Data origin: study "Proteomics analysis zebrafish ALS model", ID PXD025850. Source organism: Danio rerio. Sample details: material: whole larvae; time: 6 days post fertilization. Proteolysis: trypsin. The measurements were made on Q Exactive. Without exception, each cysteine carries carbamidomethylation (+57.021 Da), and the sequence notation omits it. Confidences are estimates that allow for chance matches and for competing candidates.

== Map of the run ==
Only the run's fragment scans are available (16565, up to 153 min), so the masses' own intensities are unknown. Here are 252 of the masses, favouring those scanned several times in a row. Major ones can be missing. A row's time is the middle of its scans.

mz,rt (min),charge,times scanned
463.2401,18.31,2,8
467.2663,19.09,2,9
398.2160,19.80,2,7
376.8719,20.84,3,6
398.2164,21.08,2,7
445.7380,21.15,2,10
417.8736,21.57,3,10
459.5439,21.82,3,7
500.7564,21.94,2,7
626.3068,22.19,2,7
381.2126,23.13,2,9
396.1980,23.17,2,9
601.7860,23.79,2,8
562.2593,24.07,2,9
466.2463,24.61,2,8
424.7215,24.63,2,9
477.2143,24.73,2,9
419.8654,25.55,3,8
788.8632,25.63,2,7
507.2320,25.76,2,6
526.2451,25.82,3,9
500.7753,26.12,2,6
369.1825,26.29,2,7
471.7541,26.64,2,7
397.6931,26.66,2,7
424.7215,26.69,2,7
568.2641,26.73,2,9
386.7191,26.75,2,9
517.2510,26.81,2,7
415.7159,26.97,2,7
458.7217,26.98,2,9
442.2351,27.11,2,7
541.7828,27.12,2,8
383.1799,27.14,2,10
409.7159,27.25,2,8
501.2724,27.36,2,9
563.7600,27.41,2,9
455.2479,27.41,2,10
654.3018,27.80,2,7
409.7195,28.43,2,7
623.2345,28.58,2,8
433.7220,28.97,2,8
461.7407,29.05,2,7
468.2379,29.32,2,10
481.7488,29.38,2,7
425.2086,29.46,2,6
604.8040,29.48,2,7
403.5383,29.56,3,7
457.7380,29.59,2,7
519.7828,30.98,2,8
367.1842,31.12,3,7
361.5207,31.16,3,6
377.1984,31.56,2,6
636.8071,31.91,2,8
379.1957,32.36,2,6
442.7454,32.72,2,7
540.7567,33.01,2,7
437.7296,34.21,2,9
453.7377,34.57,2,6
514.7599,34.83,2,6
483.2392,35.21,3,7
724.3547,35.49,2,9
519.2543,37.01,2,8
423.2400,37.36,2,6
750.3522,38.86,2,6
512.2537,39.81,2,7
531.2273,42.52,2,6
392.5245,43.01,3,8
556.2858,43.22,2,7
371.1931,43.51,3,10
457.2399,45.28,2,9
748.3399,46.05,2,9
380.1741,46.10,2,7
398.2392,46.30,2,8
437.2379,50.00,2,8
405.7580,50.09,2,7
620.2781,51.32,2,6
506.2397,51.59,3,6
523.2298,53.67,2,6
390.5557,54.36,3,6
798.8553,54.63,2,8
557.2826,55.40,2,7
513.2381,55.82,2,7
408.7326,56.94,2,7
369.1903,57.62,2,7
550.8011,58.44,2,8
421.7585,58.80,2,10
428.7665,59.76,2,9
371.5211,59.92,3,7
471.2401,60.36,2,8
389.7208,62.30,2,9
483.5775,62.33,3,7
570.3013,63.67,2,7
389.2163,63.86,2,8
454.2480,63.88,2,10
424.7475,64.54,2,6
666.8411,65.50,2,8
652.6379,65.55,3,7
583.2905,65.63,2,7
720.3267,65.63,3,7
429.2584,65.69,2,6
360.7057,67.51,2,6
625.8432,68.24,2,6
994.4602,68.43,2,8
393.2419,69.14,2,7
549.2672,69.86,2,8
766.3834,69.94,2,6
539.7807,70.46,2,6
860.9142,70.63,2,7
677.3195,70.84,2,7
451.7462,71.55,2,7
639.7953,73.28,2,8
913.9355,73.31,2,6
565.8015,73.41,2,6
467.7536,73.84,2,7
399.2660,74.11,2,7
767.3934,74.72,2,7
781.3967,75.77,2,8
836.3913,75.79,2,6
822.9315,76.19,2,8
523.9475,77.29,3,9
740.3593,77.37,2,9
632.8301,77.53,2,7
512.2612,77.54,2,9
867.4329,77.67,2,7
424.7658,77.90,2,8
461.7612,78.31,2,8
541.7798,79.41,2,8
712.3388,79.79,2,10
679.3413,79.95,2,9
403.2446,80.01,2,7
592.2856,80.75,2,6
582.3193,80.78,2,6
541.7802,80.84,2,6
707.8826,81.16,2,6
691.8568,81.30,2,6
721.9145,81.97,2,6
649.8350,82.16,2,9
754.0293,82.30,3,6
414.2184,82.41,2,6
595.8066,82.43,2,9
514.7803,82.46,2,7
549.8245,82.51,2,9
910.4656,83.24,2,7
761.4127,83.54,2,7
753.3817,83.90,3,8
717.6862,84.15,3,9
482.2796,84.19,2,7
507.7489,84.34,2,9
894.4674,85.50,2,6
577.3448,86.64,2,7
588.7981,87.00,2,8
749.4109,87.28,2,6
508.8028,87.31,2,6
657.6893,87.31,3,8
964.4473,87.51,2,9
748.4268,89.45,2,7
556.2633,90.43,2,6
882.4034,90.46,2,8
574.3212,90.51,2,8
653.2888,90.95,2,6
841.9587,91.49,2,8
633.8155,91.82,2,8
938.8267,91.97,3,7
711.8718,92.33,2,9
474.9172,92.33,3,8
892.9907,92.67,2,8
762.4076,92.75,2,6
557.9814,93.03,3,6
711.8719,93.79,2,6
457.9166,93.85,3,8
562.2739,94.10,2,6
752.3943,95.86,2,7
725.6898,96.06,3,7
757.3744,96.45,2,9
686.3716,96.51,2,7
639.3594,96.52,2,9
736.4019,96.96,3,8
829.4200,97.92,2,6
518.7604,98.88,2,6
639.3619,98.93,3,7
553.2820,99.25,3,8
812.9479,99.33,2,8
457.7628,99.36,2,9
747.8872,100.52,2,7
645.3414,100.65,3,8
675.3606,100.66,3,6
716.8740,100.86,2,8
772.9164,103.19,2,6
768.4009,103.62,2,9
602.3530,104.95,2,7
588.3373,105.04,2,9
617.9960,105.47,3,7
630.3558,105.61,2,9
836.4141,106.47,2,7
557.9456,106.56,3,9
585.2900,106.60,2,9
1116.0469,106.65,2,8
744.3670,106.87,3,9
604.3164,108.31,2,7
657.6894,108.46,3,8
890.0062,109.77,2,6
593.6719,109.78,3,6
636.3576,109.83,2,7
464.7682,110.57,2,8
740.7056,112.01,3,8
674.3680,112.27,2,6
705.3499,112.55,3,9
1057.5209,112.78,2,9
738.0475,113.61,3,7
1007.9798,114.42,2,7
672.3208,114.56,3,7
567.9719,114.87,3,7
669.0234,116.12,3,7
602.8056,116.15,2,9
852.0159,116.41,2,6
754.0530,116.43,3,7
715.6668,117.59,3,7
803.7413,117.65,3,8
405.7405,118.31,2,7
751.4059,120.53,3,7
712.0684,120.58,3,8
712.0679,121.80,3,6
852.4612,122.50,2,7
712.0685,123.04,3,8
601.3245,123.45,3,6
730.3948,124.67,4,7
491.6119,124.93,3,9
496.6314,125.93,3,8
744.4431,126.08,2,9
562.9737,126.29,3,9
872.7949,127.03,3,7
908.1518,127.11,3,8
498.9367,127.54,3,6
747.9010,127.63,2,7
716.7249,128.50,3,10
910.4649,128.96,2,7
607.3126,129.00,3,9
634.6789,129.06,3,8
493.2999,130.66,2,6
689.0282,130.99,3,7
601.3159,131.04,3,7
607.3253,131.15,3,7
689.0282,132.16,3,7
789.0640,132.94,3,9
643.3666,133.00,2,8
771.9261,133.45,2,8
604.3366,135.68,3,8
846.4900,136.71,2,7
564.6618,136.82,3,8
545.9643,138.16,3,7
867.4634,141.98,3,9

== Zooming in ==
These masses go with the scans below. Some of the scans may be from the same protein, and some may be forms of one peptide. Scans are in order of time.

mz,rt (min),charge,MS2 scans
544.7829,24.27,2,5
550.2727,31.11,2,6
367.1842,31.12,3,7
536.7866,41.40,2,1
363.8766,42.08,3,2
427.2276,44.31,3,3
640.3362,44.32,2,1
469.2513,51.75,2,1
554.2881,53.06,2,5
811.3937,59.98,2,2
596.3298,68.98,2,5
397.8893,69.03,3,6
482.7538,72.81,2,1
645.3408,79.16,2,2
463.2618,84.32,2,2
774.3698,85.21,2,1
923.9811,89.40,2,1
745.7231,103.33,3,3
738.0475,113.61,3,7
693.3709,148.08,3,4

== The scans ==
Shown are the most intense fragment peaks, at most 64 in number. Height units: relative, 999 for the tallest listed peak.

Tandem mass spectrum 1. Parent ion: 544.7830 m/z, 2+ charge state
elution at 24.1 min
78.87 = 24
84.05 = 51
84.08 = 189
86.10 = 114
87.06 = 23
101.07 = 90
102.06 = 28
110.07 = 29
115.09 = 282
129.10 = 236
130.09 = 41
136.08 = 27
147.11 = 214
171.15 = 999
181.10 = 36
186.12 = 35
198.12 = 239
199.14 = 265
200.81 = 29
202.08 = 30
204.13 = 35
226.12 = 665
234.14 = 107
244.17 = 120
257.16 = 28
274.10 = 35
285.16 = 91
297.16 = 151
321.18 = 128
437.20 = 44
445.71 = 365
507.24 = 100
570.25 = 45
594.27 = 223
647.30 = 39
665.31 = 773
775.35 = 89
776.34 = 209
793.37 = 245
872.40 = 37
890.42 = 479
Best candidate: VVPQASGESSK (confidence 99%)
Source protein: Heat shock 70 kDa protein 4a (hspa4a, Q7ZU46)
Peak annotations:
m/z 147.11: y_1 +K
m/z 234.14: y_2 +S
m/z 321.18: y_3 +S
m/z 507.24: y_5 +GE
m/z 594.27: y_6 +S
m/z 665.31: y_7 +A
m/z 793.37: y_8 +Q
m/z 890.42: y_9 +P
m/z 445.71: y_9++
m/z 199.14: b_2 +VV
m/z 129.10: y_1-H2O
m/z 130.09: y_1-NH3
m/z 647.30: y_7-H2O
m/z 775.35: y_8-H2O
m/z 776.34: y_8-NH3
m/z 872.40: y_9-H2O
m/z 437.20: y_9-NH3++
m/z 171.15: a_2
m/z 198.12: int. PQ-CO
m/z 226.12: int. PQ
m/z 274.10: int. SGE
m/z 297.16: int. PQA
m/z 570.25: int. PQASGE
m/z 84.05: imm E-H2O
m/z 84.08: imm K-NH3
m/z 101.07: imm Q
m/z 102.06: imm E

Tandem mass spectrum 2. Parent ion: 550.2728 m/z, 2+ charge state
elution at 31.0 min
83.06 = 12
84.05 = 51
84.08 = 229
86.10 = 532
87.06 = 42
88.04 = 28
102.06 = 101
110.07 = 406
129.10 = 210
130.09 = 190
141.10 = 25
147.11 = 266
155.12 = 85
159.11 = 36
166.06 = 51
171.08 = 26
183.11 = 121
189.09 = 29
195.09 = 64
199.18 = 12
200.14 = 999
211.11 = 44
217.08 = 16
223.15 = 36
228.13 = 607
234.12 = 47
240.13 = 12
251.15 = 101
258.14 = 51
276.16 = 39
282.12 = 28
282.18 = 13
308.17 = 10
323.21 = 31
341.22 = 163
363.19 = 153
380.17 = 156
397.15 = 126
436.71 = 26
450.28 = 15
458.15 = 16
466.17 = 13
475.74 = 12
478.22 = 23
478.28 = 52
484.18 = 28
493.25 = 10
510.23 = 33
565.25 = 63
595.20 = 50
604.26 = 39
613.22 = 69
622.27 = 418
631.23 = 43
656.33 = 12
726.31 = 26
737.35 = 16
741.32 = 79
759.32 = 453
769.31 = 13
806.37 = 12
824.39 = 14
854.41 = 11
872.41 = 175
Best candidate: NLIHGSDSEK (confidence 99%)
Source protein: Nucleoside diphosphate kinase (nme2b.2, Q7SXL4)
Peak annotations:
m/z 147.11: y_1 +K
m/z 276.16: y_2 +E
m/z 363.19: y_3 +S
m/z 478.22: y_4 +D
m/z 565.25: y_5 +S
m/z 622.27: y_6 +G
m/z 759.32: y_7 +H
m/z 380.17: y_7++
m/z 872.41: y_8 +I
m/z 436.71: y_8++
m/z 493.25: y_9++ +L
m/z 228.13: b_2 +NL
m/z 341.22: b_3 +I
m/z 478.28: b_4 +H
m/z 737.35: b_7 +GSD
m/z 824.39: b_8 +S
m/z 129.10: y_1-H2O
m/z 130.09: y_1-NH3
m/z 258.14: y_2-H2O
m/z 604.26: y_6-H2O
m/z 741.32: y_7-H2O
m/z 854.41: y_8-H2O
m/z 211.11: b_2-NH3
m/z 323.21: b_3-H2O
m/z 806.37: b_8-H2O
m/z 87.06: a_1
m/z 200.14: a_2
m/z 450.28: a_4
m/z 189.09: int. SE-CO
m/z 195.09: int. HG
m/z 217.08: int. SE
m/z 223.15: int. IH-CO
m/z 251.15: int. IH
m/z 282.12: int. HGS
m/z 308.17: int. IHG
m/z 397.15: int. HGSD
m/z 84.05: imm E-H2O
m/z 84.08: imm K-NH3
m/z 86.10: imm L/I
m/z 88.04: imm D
m/z 102.06: imm E
m/z 110.07: imm H

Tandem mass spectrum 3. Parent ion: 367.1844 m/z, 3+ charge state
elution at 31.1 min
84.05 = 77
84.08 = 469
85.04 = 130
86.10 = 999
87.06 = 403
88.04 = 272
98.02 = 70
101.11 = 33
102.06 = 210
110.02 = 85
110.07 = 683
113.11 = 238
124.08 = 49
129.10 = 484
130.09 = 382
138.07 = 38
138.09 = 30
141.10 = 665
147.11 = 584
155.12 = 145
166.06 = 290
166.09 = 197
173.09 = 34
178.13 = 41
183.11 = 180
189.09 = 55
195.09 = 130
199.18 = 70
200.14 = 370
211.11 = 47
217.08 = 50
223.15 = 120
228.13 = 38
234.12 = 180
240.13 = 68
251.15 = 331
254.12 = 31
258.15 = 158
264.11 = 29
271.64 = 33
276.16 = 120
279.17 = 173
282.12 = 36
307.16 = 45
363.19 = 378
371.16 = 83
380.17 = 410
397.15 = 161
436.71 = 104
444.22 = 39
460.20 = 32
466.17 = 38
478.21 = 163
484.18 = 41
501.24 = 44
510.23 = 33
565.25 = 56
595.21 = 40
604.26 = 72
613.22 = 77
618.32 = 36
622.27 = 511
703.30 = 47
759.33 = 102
Same neutral mass as scan 2, at another charge and at about the same time. Recurring here: that scan's y_2, y_3, y_4, y_5, y_6, y_7, y_7++ and y_8++.
Best candidate: NLIHGSDSEK (confidence 99%)
Source protein: Nucleoside diphosphate kinase (nme2b.2, Q7SXL4)
Peak annotations:
m/z 147.11: y_1 +K
m/z 276.16: y_2 +E
m/z 363.19: y_3 +S
m/z 478.21: y_4 +D
m/z 565.25: y_5 +S
m/z 622.27: y_6 +G
m/z 759.33: y_7 +H
m/z 380.17: y_7++
m/z 436.71: y_8++ +I
m/z 228.13: b_2 +NL
m/z 129.10: y_1-H2O
m/z 130.09: y_1-NH3
m/z 258.15: y_2-H2O
m/z 173.09: y_3-H2O++
m/z 460.20: y_4-H2O
m/z 604.26: y_6-H2O
m/z 371.16: y_7-H2O++
m/z 211.11: b_2-NH3
m/z 87.06: a_1
m/z 200.14: a_2
m/z 189.09: int. SE-CO
m/z 195.09: int. HG
m/z 217.08: int. SE
m/z 223.15: int. IH-CO
m/z 251.15: int. IH
m/z 264.11: int. HGS-H2O
m/z 282.12: int. HGS
m/z 397.15: int. HGSD
m/z 84.05: imm E-H2O
m/z 84.08: imm K-NH3
m/z 86.10: imm L/I
m/z 88.04: imm D
m/z 101.11: imm K
m/z 102.06: imm E
m/z 110.07: imm H

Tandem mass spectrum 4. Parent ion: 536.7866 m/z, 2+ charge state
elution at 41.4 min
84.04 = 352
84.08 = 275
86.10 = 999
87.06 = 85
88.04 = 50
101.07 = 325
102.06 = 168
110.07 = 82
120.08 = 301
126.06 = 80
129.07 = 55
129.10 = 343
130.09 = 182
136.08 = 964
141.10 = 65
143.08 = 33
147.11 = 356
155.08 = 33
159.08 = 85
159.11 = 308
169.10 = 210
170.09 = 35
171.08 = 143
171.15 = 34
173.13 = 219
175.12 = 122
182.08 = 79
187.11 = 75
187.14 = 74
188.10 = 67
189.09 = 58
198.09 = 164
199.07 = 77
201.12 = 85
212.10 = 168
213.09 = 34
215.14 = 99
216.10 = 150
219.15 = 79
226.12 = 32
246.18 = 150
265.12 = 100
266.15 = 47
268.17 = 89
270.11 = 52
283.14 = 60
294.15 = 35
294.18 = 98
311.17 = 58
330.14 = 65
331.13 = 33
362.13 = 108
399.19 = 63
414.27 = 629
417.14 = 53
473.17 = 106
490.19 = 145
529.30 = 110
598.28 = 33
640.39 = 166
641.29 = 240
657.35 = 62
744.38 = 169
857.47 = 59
Best candidate: QSLSQDPAVK (confidence 99%)
Source protein: Heat shock 70 kDa protein 4a (hspa4a, Q7ZU46)
Peak annotations:
m/z 147.11: y_1 +K
m/z 246.18: y_2 +V
m/z 414.27: y_4 +PA
m/z 529.30: y_5 +D
m/z 657.35: y_6 +Q
m/z 744.38: y_7 +S
m/z 857.47: y_8 +L
m/z 216.10: b_2 +QS
m/z 129.10: y_1-H2O
m/z 130.09: y_1-NH3
m/z 198.09: b_2-H2O
m/z 199.07: b_2-NH3
m/z 311.17: b_3-H2O
m/z 399.19: b_4-NH3
m/z 641.29: b_6-H2O
m/z 101.07: a_1
m/z 188.10: a_2
m/z 268.17: int. PAV
m/z 331.13: int. SQD
m/z 84.04: imm Q-NH3
m/z 84.08: imm K-NH3
m/z 86.10: imm L/I
m/z 88.04: imm D

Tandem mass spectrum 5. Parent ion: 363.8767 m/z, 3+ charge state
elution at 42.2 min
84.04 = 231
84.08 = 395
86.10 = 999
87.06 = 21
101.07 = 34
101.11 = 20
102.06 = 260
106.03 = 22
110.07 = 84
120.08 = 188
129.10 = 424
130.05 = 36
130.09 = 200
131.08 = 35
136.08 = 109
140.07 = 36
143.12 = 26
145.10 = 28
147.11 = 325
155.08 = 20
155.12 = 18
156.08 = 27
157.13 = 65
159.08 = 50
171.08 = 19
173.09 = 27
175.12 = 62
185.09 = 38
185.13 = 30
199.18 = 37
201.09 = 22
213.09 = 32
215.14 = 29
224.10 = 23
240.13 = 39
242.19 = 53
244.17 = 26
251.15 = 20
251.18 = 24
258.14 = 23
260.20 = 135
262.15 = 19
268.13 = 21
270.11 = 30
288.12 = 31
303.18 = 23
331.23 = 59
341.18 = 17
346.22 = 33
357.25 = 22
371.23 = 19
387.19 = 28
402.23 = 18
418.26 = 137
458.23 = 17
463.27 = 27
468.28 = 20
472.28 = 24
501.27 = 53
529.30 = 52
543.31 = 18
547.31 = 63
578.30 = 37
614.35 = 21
Best candidate: LKETAESALK (confidence 99%)
Source protein: Heat shock 70 kDa protein 4a (hspa4a, Q7ZU46)
Peak annotations:
m/z 147.11: y_1 +K
m/z 260.20: y_2 +L
m/z 331.23: y_3 +A
m/z 418.26: y_4 +S
m/z 547.31: y_5 +E
m/z 242.19: b_2 +LK
m/z 371.23: b_3 +E
m/z 472.28: b_4 +T
m/z 543.31: b_5 +A
m/z 129.10: y_1-H2O
m/z 130.09: y_1-NH3
m/z 529.30: y_5-H2O
m/z 131.08: int. SA-CO
m/z 145.10: int. TA-CO
m/z 155.08: int. TA-H2O
m/z 157.13: int. AL-CO
m/z 159.08: int. SA
m/z 173.09: int. TA
m/z 185.13: int. AL
m/z 201.09: int. AE
m/z 240.13: int. KE-H2O
m/z 258.14: int. KE
m/z 270.11: int. AES-H2O
m/z 288.12: int. AES
m/z 84.04: imm E-H2O
m/z 84.08: imm K-NH3
m/z 86.10: imm L/I
m/z 101.11: imm K
m/z 102.06: imm E

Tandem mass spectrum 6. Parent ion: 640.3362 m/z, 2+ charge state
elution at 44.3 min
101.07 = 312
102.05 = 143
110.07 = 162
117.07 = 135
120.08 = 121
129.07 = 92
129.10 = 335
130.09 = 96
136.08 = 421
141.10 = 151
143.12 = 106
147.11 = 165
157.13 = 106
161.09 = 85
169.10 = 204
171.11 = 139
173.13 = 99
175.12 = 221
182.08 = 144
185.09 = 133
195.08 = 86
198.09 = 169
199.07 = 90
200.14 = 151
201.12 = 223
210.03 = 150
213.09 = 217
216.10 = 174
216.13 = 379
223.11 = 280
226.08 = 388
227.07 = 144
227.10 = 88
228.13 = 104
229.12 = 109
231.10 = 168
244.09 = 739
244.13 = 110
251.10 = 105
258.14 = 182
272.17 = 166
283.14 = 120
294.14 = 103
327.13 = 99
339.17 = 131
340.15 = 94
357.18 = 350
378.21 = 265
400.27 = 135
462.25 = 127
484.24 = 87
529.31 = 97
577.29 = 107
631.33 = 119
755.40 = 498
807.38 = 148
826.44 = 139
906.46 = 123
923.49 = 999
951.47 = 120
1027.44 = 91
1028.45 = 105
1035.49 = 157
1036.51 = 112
Best candidate: QDLPAPEEKPR (confidence 99%)
Source protein: Heat shock 70 kDa protein 4a (hspa4a, Q7ZU46)
Peak annotations:
m/z 175.12: y_1 +R
m/z 272.17: y_2 +P
m/z 400.27: y_3 +K
m/z 529.31: y_4 +E
m/z 755.40: y_6 +PE
m/z 378.21: y_6++
m/z 826.44: y_7 +A
m/z 923.49: y_8 +P
m/z 462.25: y_8++
m/z 244.09: b_2 +QD
m/z 357.18: b_3 +L
m/z 226.08: b_2-H2O
m/z 227.07: b_2-NH3
m/z 339.17: b_3-H2O
m/z 340.15: b_3-NH3
m/z 101.07: a_1
m/z 216.10: a_2
m/z 631.33: prec-H2O++
m/z 141.10: int. PA-CO
m/z 169.10: int. PA
m/z 201.12: int. DL-CO
m/z 227.10: int. PE
m/z 229.12: int. DL
m/z 258.14: int. EK
m/z 484.24: int. PEEK
m/z 102.05: imm E

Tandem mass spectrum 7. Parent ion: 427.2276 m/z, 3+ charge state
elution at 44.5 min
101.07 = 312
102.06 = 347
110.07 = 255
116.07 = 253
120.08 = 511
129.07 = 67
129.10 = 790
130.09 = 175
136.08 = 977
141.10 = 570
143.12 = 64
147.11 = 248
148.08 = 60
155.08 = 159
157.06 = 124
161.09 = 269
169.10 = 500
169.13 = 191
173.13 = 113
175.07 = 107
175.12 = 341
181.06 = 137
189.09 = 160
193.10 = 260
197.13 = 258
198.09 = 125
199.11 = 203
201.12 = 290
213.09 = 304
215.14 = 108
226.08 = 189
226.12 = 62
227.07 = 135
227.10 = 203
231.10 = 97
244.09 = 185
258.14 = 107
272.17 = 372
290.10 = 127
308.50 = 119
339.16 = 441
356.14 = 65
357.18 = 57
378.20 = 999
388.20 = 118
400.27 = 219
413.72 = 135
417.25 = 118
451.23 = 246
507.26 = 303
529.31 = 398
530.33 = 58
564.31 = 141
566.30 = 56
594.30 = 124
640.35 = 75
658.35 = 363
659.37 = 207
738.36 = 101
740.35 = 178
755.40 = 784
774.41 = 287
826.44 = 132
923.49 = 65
The same neutral mass as scan 6, in a different charge state and at about the same time. The peaks in common include that scan's y_1, y_2, y_3, y_4, y_6, y_6++, y_7 and y_8.
Best candidate: QDLPAPEEKPR (confidence 99%)
Source protein: Heat shock 70 kDa protein 4a (hspa4a, Q7ZU46)
Peak annotations:
m/z 175.12: y_1 +R
m/z 272.17: y_2 +P
m/z 400.27: y_3 +K
m/z 529.31: y_4 +E
m/z 658.35: y_5 +E
m/z 755.40: y_6 +P
m/z 378.20: y_6++
m/z 826.44: y_7 +A
m/z 413.72: y_7++
m/z 923.49: y_8 +P
m/z 308.50: y_8+++
m/z 244.09: b_2 +QD
m/z 357.18: b_3 +L
m/z 226.08: b_2-H2O
m/z 227.07: b_2-NH3
m/z 339.16: b_3-H2O
m/z 507.26: b_5-H2O
m/z 101.07: a_1
m/z 356.14: int. PEE
m/z 102.06: imm E

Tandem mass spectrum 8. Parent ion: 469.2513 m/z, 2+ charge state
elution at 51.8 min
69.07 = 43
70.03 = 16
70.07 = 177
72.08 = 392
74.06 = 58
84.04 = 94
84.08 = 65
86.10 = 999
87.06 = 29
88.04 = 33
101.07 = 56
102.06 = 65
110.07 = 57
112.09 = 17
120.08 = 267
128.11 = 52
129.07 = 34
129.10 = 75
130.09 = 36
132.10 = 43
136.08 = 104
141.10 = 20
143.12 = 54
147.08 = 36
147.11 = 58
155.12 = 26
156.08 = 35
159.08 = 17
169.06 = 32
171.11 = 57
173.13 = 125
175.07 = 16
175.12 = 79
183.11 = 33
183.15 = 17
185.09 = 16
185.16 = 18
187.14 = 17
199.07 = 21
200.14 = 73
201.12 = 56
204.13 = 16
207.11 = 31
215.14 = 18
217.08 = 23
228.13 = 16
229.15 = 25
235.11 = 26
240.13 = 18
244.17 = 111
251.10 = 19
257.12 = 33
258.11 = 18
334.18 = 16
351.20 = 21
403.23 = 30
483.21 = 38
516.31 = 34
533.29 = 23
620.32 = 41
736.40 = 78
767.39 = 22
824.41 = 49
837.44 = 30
Best candidate: IGFSSTTPK (confidence 99%)
Source protein: Carboxypeptidase O (cpo, B8JLQ9)
Peak annotations:
m/z 147.11: y_1 +K
m/z 244.17: y_2 +P
m/z 533.29: y_5 +STT
m/z 620.32: y_6 +S
m/z 767.39: y_7 +F
m/z 824.41: y_8 +G
m/z 171.11: b_2 +IG
m/z 129.10: y_1-H2O
m/z 130.09: y_1-NH3
m/z 143.12: a_2
m/z 147.08: int. SS-CO
m/z 175.07: int. SS
m/z 207.11: int. FS-CO
m/z 235.11: int. FS
m/z 70.07: imm P
m/z 74.06: imm T
m/z 84.08: imm K-NH3
m/z 86.10: imm L/I
m/z 120.08: imm F

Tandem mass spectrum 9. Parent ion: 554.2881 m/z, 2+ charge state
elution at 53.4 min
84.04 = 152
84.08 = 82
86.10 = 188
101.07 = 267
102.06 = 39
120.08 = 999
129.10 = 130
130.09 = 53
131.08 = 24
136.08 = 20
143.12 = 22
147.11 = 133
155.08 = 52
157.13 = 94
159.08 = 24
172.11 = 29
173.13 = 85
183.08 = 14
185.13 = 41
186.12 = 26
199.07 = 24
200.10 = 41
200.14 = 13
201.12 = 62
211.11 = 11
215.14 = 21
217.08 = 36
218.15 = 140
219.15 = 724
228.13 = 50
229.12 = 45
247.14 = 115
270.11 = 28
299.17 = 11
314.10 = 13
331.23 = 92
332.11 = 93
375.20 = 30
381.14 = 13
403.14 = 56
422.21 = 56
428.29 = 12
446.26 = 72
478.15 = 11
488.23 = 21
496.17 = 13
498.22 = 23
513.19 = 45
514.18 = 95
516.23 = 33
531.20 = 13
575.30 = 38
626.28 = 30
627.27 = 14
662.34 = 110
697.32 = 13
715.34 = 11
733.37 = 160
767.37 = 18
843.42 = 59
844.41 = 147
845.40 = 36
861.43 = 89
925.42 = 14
Best candidate: FVQASEDLAK (confidence 99%)
Source protein: Nucleoside diphosphate kinase (nme2b.2, Q7SXL4)
Peak annotations:
m/z 147.11: y_1 +K
m/z 218.15: y_2 +A
m/z 331.23: y_3 +L
m/z 446.26: y_4 +D
m/z 575.30: y_5 +E
m/z 662.34: y_6 +S
m/z 733.37: y_7 +A
m/z 861.43: y_8 +Q
m/z 247.14: b_2 +FV
m/z 375.20: b_3 +Q
m/z 129.10: y_1-H2O
m/z 130.09: y_1-NH3
m/z 200.14: y_2-H2O
m/z 201.12: y_2-NH3
m/z 843.42: y_8-H2O
m/z 844.41: y_8-NH3
m/z 422.21: y_8-H2O++
m/z 219.15: a_2
m/z 131.08: int. AS-CO
m/z 157.13: int. LA-CO
m/z 159.08: int. AS
m/z 172.11: int. QA-CO
m/z 185.13: int. LA
m/z 199.07: int. SE-H2O
m/z 200.10: int. QA
m/z 217.08: int. SE
m/z 228.13: int. VQ
m/z 229.12: int. DL
m/z 299.17: int. VQA
m/z 314.10: int. SED-H2O
m/z 332.11: int. SED
m/z 403.14: int. ASED
m/z 84.04: imm E-H2O
m/z 84.08: imm K-NH3
m/z 86.10: imm L/I
m/z 101.07: imm Q
m/z 102.06: imm E
m/z 120.08: imm F

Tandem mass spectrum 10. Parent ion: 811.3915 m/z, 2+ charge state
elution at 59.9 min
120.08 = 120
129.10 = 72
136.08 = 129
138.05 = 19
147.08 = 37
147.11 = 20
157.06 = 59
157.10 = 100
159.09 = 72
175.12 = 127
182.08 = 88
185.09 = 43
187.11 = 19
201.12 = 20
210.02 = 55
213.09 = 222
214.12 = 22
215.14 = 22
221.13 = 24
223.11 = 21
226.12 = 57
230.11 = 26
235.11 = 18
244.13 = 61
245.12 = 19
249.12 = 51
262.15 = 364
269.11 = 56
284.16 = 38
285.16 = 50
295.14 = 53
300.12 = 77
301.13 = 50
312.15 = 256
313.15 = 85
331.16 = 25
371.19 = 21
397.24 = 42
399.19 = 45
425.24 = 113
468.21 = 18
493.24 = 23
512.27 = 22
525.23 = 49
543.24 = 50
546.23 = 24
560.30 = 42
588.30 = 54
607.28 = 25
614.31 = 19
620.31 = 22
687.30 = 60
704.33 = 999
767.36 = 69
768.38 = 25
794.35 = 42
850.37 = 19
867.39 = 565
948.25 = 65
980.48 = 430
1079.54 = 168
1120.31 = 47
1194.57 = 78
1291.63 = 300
Best candidate: VGSSPDVLYPNSGSSR (confidence 99%)
Source protein: Carboxypeptidase O (cpo, B8JLQ9)
Peak annotations:
m/z 175.12: y_1 +R
m/z 262.15: y_2 +S
m/z 493.24: y_5 +SGS
m/z 607.28: y_6 +N
m/z 704.33: y_7 +P
m/z 867.39: y_8 +Y
m/z 980.48: y_9 +L
m/z 1079.54: y_10 +V
m/z 1194.57: y_11 +D
m/z 1291.63: y_12 +P
m/z 157.10: b_2 +VG
m/z 244.13: b_3 +S
m/z 331.16: b_4 +S
m/z 543.24: b_6 +PD
m/z 245.12: y_2-NH3
m/z 687.30: y_7-NH3
m/z 850.37: y_8-NH3
m/z 226.12: b_3-H2O
m/z 313.15: b_4-H2O
m/z 525.23: b_6-H2O
m/z 129.10: a_2
m/z 185.09: int. SP
m/z 213.09: int. PD
m/z 300.12: int. SPD
m/z 312.15: int. PDV
m/z 399.19: int. SPDV
m/z 425.24: int. PDVL
m/z 588.30: int. PDVLY
m/z 136.08: imm Y

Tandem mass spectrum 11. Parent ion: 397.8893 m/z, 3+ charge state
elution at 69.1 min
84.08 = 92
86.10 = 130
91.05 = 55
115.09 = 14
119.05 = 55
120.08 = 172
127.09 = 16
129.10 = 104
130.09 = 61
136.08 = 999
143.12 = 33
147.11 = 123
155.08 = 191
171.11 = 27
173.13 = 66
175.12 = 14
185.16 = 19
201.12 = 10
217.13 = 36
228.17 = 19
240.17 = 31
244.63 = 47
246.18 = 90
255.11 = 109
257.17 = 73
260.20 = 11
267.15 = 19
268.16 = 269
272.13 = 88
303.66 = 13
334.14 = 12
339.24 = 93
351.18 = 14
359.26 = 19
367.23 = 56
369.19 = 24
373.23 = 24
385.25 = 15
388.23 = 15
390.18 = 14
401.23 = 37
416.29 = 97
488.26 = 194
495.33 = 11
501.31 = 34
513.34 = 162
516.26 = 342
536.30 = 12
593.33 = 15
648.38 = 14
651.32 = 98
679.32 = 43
Best candidate: DRPFYPGLVK (confidence 99%)
Source protein: a variant or close relative of Nucleoside diphosphate kinase (nme2b.2, Q7SXL4)
Peak annotations:
m/z 147.11: y_1 +K
m/z 246.18: y_2 +V
m/z 359.26: y_3 +L
m/z 416.29: y_4 +G
m/z 513.34: y_5 +P
m/z 257.17: y_5++
m/z 272.13: b_2 +DR
m/z 369.19: b_3 +P
m/z 516.26: b_4 +F
m/z 679.32: b_5 +Y
m/z 129.10: y_1-H2O
m/z 130.09: y_1-NH3
m/z 228.17: y_2-H2O
m/z 255.11: b_2-NH3
m/z 351.18: b_3-H2O
m/z 488.26: a_4
m/z 651.32: a_5
m/z 127.09: int. PG-CO
m/z 143.12: int. GL-CO
m/z 155.08: int. PG
m/z 171.11: int. GL
m/z 268.16: int. PGL
m/z 367.23: int. PGLV
m/z 401.23: int. RPF
m/z 84.08: imm K-NH3
m/z 86.10: imm L/I
m/z 120.08: imm F
m/z 136.08: imm Y

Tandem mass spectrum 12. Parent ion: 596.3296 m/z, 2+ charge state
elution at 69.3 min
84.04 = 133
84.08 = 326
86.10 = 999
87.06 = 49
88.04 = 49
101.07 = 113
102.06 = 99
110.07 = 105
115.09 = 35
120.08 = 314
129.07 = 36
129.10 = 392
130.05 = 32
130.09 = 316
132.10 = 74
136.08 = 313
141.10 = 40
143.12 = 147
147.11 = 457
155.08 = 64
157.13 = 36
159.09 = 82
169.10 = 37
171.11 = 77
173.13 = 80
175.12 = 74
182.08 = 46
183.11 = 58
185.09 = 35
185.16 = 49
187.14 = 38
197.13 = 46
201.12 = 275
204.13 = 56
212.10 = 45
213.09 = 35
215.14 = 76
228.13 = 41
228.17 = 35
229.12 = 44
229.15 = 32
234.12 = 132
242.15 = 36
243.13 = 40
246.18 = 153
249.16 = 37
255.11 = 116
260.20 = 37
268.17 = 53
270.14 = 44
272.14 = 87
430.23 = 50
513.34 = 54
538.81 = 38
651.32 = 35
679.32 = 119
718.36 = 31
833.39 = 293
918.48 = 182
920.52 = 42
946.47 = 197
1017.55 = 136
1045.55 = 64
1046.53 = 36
Same neutral mass as scan 11, in a different charge state and at about the same time. The peaks in common include scan 11's b_2, b_5, y_1, y_2 and y_5.
Best candidate: DRPFYPGLVK (confidence 99%)
Source protein: a variant or close relative of Nucleoside diphosphate kinase (nme2b.2, Q7SXL4)
Peak annotations:
m/z 147.11: y_1 +K
m/z 246.18: y_2 +V
m/z 513.34: y_5 +PGL
m/z 920.52: y_8 +PFY
m/z 538.81: y_9++ +R
m/z 272.14: b_2 +DR
m/z 679.32: b_5 +PFY
m/z 833.39: b_7 +PG
m/z 946.47: b_8 +L
m/z 1045.55: b_9 +V
m/z 129.10: y_1-H2O
m/z 130.09: y_1-NH3
m/z 228.17: y_2-H2O
m/z 229.15: y_2-NH3
m/z 255.11: b_2-NH3
m/z 88.04: a_1
m/z 918.48: a_8
m/z 1017.55: a_9
m/z 143.12: int. GL-CO
m/z 155.08: int. PG
m/z 171.11: int. GL
m/z 268.17: int. PGL
m/z 84.08: imm K-NH3
m/z 86.10: imm L/I
m/z 120.08: imm F
m/z 136.08: imm Y

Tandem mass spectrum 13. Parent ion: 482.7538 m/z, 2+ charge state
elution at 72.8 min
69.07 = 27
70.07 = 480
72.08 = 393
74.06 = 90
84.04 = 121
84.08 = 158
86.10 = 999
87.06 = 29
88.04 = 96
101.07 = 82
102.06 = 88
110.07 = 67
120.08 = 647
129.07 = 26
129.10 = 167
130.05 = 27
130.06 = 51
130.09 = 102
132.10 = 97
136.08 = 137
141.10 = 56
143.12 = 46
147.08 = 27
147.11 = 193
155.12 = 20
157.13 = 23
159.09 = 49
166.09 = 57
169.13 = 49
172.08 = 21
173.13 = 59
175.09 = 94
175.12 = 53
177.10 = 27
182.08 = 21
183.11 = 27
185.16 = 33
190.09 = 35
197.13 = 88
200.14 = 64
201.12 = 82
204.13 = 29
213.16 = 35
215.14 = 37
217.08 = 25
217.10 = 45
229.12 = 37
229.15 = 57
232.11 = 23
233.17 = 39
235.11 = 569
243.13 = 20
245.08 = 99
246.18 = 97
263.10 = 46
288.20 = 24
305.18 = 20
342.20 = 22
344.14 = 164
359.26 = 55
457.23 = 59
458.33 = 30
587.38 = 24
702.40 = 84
Best candidate: DFDEVLVK (confidence 99%)
Source protein: Heat shock 70 kDa protein 4a (hspa4a, Q7ZU46)
Peak annotations:
m/z 147.11: y_1 +K
m/z 246.18: y_2 +V
m/z 359.26: y_3 +L
m/z 458.33: y_4 +V
m/z 587.38: y_5 +E
m/z 702.40: y_6 +D
m/z 263.10: b_2 +DF
m/z 129.10: y_1-H2O
m/z 130.09: y_1-NH3
m/z 229.15: y_2-NH3
m/z 88.04: a_1
m/z 235.11: a_2
m/z 185.16: int. VL-CO
m/z 201.12: int. EV-CO
m/z 213.16: int. VL
m/z 229.12: int. EV
m/z 245.08: int. DE
m/z 342.20: int. EVL
m/z 344.14: int. DEV
m/z 457.23: int. DEVL
m/z 72.08: imm V
m/z 84.04: imm E-H2O
m/z 84.08: imm K-NH3
m/z 86.10: imm L/I
m/z 102.06: imm E
m/z 120.08: imm F

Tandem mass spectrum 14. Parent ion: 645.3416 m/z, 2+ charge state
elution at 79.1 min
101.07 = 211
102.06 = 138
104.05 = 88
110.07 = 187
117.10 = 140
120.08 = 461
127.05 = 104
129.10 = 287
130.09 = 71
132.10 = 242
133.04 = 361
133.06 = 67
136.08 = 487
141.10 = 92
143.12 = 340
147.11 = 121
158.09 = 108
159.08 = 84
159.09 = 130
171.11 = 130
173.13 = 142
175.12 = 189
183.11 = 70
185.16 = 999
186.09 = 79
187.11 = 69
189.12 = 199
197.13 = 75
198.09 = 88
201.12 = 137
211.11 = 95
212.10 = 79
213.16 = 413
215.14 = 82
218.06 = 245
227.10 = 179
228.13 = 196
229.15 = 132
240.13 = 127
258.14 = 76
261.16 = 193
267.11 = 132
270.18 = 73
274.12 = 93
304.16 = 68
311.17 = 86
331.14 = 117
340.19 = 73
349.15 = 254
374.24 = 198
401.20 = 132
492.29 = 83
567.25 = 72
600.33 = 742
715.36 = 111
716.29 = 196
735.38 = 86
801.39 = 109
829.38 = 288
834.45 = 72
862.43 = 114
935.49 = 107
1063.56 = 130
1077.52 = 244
Best candidate: VLGSAFDPELGGK (confidence 99%)
Source protein: Heat shock 70 kDa protein 4a (hspa4a, Q7ZU46)
Peak annotations:
m/z 147.11: y_1 +K
m/z 261.16: y_3 +GG
m/z 374.24: y_4 +L
m/z 600.33: y_6 +PE
m/z 715.36: y_7 +D
m/z 862.43: y_8 +F
m/z 1077.52: y_11 +GSA
m/z 213.16: b_2 +VL
m/z 270.18: b_3 +G
m/z 129.10: y_1-H2O
m/z 130.09: y_1-NH3
m/z 187.11: y_2-NH3
m/z 185.16: a_2
m/z 240.13: int. LGS-H2O
m/z 258.14: int. LGS
m/z 340.19: int. PEL
m/z 102.06: imm E
m/z 120.08: imm F
Probable second peptide in the scan: VQQTVQDLFGR (2+, m/z 645.84): y_1 175.12, b_2 228.13, y_4 492.29, y_6 735.38, y_7 834.45, y_8 935.49, y_9 1063.56

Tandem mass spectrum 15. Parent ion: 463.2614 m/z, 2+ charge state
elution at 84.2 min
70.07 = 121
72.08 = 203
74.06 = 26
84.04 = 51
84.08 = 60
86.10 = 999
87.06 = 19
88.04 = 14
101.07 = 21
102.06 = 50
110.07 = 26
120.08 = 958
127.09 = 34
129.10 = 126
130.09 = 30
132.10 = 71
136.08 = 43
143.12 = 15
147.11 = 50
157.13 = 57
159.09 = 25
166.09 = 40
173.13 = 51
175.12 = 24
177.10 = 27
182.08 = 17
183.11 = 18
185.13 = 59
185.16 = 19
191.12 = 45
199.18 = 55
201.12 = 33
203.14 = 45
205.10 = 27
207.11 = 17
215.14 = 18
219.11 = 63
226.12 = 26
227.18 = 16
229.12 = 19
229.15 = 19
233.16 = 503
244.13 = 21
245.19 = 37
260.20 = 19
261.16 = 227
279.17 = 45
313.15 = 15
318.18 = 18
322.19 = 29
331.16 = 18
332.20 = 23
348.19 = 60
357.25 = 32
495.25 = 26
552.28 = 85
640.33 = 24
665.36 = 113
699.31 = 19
Best candidate: FLLGFSNK (confidence 99%)
Source protein: Translocon-associated protein subunit alpha isoform X1 (ssr1, A0AC58IPQ8)
Peak annotations:
m/z 147.11: y_1 +K
m/z 348.19: y_3 +SN
m/z 495.25: y_4 +F
m/z 552.28: y_5 +G
m/z 261.16: b_2 +FL
m/z 665.36: b_6
m/z 129.10: y_1-H2O
m/z 130.09: y_1-NH3
m/z 244.13: y_2-NH3
m/z 331.16: y_3-NH3
m/z 233.16: a_2
m/z 177.10: int. GF-CO
m/z 199.18: int. LL-CO
m/z 205.10: int. GF
m/z 227.18: int. LL
m/z 318.18: int. LGF
m/z 84.08: imm K-NH3
m/z 86.10: imm L/I
m/z 87.06: imm N
m/z 120.08: imm F

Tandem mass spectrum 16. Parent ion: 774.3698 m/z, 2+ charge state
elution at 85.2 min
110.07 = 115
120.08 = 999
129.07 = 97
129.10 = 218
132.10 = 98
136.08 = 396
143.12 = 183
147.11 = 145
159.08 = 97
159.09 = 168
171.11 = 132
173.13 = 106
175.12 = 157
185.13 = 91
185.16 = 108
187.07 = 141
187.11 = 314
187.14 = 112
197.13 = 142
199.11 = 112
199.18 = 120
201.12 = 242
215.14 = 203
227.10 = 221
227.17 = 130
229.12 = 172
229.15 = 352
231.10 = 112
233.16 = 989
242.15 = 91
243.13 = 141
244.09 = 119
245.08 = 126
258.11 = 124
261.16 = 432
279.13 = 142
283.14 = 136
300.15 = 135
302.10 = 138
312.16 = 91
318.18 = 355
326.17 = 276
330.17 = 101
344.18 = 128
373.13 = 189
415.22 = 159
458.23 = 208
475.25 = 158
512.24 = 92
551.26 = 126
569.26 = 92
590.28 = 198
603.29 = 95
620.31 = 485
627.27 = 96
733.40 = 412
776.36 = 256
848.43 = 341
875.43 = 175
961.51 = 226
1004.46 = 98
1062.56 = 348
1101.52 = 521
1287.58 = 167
Best candidate: FLGEPEVWDQAEK (confidence 99%)
Source protein: threonine--tRNA ligase (tars1, A8KC60)
Peak annotations:
m/z 147.11: y_1 +K
m/z 475.25: y_4 +QAE
m/z 590.28: y_5 +D
m/z 776.36: y_6 +W
m/z 875.43: y_7 +V
m/z 1004.46: y_8 +E
m/z 1101.52: y_9 +P
m/z 551.26: y_9++
m/z 1287.58: y_11 +GE
m/z 261.16: b_2 +FL
m/z 318.18: b_3 +G
m/z 129.10: y_1-H2O
m/z 330.17: y_3-NH3
m/z 458.23: y_4-NH3
m/z 233.16: a_2
m/z 300.15: int. LGE
m/z 326.17: int. PEV
m/z 627.27: int. PEVWD
m/z 120.08: imm F
m/z 159.09: imm W

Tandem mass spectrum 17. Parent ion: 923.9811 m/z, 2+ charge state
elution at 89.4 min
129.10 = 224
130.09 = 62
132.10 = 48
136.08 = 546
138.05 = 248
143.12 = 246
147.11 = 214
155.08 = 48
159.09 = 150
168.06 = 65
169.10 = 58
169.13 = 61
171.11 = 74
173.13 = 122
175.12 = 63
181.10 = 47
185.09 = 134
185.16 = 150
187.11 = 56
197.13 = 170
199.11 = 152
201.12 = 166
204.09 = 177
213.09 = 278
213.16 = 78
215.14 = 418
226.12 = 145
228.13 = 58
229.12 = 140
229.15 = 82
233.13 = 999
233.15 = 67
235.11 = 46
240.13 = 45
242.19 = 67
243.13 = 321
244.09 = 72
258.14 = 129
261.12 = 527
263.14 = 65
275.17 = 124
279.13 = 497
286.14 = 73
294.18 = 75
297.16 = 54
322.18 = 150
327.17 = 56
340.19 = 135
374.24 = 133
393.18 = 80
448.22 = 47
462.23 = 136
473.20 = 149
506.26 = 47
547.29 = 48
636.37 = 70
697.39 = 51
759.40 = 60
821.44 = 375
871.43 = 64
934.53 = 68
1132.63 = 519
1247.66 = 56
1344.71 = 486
Best candidate: ELPYPDPTIGQYVVQK (confidence 99%)
Source protein: a variant or close relative of Heat shock 70 kDa protein 4a (hspa4a, Q7ZU46)
Peak annotations:
m/z 147.11: y_1 +K
m/z 275.17: y_2 +Q
m/z 374.24: y_3 +V
m/z 636.37: y_5 +YV
m/z 821.44: y_7 +GQ
m/z 934.53: y_8 +I
m/z 1132.63: y_10 +PT
m/z 1247.66: y_11 +D
m/z 1344.71: y_12 +P
m/z 243.13: b_2 +EL
m/z 340.19: b_3 +P
m/z 129.10: y_1-H2O
m/z 130.09: y_1-NH3
m/z 258.14: y_2-NH3
m/z 322.18: b_3-H2O
m/z 215.14: a_2
m/z 448.22: int. GQYV
m/z 462.23: int. IGQY
m/z 473.20: int. PYPD
m/z 136.08: imm Y

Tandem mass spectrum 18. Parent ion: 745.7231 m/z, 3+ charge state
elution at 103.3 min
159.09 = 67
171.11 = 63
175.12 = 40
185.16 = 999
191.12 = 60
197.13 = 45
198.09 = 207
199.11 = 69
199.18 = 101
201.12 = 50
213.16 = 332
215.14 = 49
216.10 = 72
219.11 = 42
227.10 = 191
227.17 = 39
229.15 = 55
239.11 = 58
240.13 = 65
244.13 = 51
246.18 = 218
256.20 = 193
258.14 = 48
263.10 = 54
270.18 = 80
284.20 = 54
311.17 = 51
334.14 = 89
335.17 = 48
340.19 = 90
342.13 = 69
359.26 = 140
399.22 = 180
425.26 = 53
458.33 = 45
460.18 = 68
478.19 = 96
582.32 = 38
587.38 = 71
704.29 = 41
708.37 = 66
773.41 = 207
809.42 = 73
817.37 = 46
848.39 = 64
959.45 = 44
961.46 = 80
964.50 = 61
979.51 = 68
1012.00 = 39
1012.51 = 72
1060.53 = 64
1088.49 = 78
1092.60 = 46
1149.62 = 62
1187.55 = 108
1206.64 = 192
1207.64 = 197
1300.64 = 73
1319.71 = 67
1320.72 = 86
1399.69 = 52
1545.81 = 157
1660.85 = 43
Relative to scan 14, the neutral mass is about 945.48 Da heavier. The peaks in common include that scan's b_2 and b_3. Shifted by that mass: scan 14's y_3 to 1206.64 (y_11 here), y_4 to 1319.71 (y_12 here), y_6 to 1545.81 (y_14 here), y_7 to 1660.85 (y_15 here).
Best candidate: VLGSAFDPELGGKDFDEVLVK (confidence 99%)
Source protein: Heat shock 70 kDa protein 4a (hspa4a, Q7ZU46)
Peak annotations:
m/z 246.18: y_2 +VK
m/z 359.26: y_3 +L
m/z 458.33: y_4 +V
m/z 587.38: y_5 +E
m/z 964.50: y_8 +DFD
m/z 1149.62: y_10 +GK
m/z 1206.64: y_11 +G
m/z 1319.71: y_12 +L
m/z 1545.81: y_14 +PE
m/z 773.41: y_14++
m/z 1660.85: y_15 +D
m/z 1012.00: y_19++
m/z 213.16: b_2 +VL
m/z 270.18: b_3 +G
m/z 229.15: y_2-NH3
m/z 185.16: a_2
m/z 171.11: int. LG
m/z 191.12: int. AF-CO
m/z 198.09: int. GSA-H2O
m/z 199.11: int. PE-CO
m/z 216.10: int. GSA
m/z 219.11: int. AF
m/z 227.10: int. PE
m/z 240.13: int. LGS-H2O
m/z 244.13: int. KD
m/z 258.14: int. LGS
m/z 263.10: int. FD
m/z 334.14: int. AFD
m/z 340.19: int. PEL
m/z 342.13: int. DPE
m/z 582.32: int. PELGGK
m/z 1012.51: y_19++ M+1
m/z 1207.64: y_11 M+1
m/z 1320.72: y_12 M+1

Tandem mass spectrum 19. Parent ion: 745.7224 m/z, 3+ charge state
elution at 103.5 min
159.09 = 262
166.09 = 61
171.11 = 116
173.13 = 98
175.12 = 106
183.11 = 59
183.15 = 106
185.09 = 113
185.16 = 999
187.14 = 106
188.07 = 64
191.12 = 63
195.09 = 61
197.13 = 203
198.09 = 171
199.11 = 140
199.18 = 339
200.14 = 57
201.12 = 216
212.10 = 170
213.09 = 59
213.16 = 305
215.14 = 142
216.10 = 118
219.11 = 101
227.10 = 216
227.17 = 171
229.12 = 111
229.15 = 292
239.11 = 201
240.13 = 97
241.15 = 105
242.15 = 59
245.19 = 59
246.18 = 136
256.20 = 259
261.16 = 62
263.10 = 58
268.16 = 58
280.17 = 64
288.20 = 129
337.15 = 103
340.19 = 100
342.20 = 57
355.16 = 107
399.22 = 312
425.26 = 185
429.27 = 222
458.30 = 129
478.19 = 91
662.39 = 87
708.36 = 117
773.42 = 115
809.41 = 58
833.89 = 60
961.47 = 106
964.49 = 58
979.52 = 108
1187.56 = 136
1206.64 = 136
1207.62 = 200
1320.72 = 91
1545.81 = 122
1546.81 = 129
Same precursor as scan 18 and at about the same time. Shared peaks include that scan's b_2, y_2, y_8, y_11, y_14 and y_14++.
Best candidate: VLGSAFDPELGGKDFDEVLVK (confidence 90%)
Source protein: Heat shock 70 kDa protein 4a (hspa4a, Q7ZU46)
Peak annotations:
m/z 246.18: y_2 +VK
m/z 964.49: y_8
m/z 1206.64: y_11 +GGK
m/z 1545.81: y_14 +PEL
m/z 773.42: y_14++
m/z 213.16: b_2 +VL
m/z 229.15: y_2-NH3
m/z 185.16: a_2
m/z 198.09: int. GSA-H2O
m/z 216.10: int. GSA
m/z 340.19: int. PEL
m/z 342.20: int. EVL
m/z 1546.81: y_14 M+1

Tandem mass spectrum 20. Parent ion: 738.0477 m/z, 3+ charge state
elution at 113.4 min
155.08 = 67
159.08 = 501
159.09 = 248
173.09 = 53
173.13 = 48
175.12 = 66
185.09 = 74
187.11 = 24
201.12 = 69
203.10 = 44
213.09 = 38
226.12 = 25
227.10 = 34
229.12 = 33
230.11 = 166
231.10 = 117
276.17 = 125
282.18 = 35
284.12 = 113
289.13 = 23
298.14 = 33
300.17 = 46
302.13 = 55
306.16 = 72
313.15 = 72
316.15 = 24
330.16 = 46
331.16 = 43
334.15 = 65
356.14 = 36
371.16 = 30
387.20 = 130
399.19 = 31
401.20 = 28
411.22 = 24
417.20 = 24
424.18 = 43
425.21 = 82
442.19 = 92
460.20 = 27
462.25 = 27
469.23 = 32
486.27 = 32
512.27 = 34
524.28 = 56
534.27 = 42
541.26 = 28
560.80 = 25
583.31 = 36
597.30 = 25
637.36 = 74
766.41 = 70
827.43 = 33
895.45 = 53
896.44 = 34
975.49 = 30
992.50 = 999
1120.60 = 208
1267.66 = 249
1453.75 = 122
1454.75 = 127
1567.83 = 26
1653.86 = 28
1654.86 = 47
Best candidate: SAATEVSLWFKPEELVSYR (confidence 99%)
Source protein: Nucleoside diphosphate kinase (nme2b.2, Q7SXL4)
Peak annotations:
m/z 175.12: y_1 +R
m/z 425.21: y_3 +SY
m/z 524.28: y_4 +V
m/z 637.36: y_5 +L
m/z 766.41: y_6 +E
m/z 895.45: y_7 +E
m/z 992.50: y_8 +P
m/z 1120.60: y_9 +K
m/z 560.80: y_9++
m/z 1267.66: y_10 +F
m/z 1453.75: y_11 +W
m/z 1653.86: y_13 +SL
m/z 827.43: y_13++
m/z 159.08: b_2 +SA
m/z 230.11: b_3 +A
m/z 331.16: b_4 +T
m/z 460.20: b_5 +E
m/z 313.15: b_4-H2O
m/z 442.19: b_5-H2O
m/z 541.26: b_6-H2O
m/z 155.08: int. AT-H2O
m/z 173.09: int. AT
m/z 173.13: int. SL-CO
m/z 187.11: int. VS
m/z 201.12: int. SL
m/z 203.10: int. TE-CO
m/z 213.09: int. TE-H2O
m/z 227.10: int. PE
m/z 229.12: int. EV
m/z 231.10: int. TE
m/z 276.17: int. FK
m/z 284.12: int. ATE-H2O
m/z 298.14: int. EVS-H2O
m/z 302.13: int. ATE
m/z 306.16: int. WF-CO
m/z 316.15: int. EVS
m/z 330.16: int. TEV
m/z 334.15: int. WF
m/z 356.14: int. PEE
m/z 387.20: int. SLW
m/z 401.20: int. ATEV
m/z 417.20: int. TEVS
m/z 462.25: int. WFK
m/z 469.23: int. PEEL
m/z 486.27: int. VSLW
m/z 534.27: int. SLWF
m/z 159.09: imm W
m/z 1454.75: y_11 M+1
m/z 1654.86: y_13 M+1

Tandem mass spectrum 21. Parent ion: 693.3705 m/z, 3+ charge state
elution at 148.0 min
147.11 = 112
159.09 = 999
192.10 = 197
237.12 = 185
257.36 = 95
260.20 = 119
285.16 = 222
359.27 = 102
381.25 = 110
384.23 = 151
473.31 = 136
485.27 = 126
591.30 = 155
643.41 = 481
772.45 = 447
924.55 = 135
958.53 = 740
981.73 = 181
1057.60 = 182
Best candidate: YTSSGPLLAMVWEGLNVIK (confidence 90%)
Source protein: Nucleoside diphosphate kinase (nme2b.2, Q7SXL4)
Peak annotations:
m/z 147.11: y_1 +K
m/z 260.20: y_2 +I
m/z 359.27: y_3 +V
m/z 473.31: y_4 +N
m/z 643.41: y_6 +GL
m/z 772.45: y_7 +E
m/z 958.53: y_8 +W
m/z 1057.60: y_9 +V
m/z 237.12: a_2
m/z 285.16: int. GLN
m/z 381.25: int. GPLL
m/z 384.23: int. GLNV
m/z 159.09: imm W

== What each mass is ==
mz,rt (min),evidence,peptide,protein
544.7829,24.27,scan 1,VVPQASGESSK,hspa4a
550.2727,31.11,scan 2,NLIHGSDSEK,nme2b.2
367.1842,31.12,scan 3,NLIHGSDSEK,nme2b.2
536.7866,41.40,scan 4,QSLSQDPAVK,hspa4a
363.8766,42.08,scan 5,LKETAESALK,hspa4a
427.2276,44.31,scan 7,QDLPAPEEKPR,hspa4a
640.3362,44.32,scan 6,QDLPAPEEKPR,hspa4a
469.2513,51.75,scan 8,IGFSSTTPK,cpo
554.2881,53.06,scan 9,FVQASEDLAK,nme2b.2
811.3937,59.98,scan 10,VGSSPDVLYPNSGSSR,cpo
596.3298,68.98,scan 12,DRPFYPGLVK,a variant or close relative of nme2b.2
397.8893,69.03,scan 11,DRPFYPGLVK,a variant or close relative of nme2b.2
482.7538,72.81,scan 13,DFDEVLVK,hspa4a
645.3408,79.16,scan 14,VLGSAFDPELGGK,hspa4a
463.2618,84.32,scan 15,FLLGFSNK,ssr1
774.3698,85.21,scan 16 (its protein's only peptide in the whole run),FLGEPEVWDQAEK,tars1 (rests on one peptide)
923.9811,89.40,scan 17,ELPYPDPTIGQYVVQK,a variant or close relative of hspa4a
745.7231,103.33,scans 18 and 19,VLGSAFDPELGGKDFDEVLVK,hspa4a
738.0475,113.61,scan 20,SAATEVSLWFKPEELVSYR,nme2b.2
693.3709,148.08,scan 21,YTSSGPLLAMVWEGLNVIK,nme2b.2

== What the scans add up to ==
- Scans 1, 4, 5, 6, 7, 13, 14, 17, 18 and 19: 8 peptides of Heat shock 70 kDa protein 4a (hspa4a, Q7ZU46) or of its close relatives.
- Scans 2, 3, 9, 11, 12, 20 and 21: 5 peptides of Nucleoside diphosphate kinase (nme2b.2, Q7SXL4) or of its close relatives.
- Scans 8 and 10: 2 peptides of Carboxypeptidase O (cpo, B8JLQ9). These scans cover residues 75-83 and 268-283 of its 363 residues.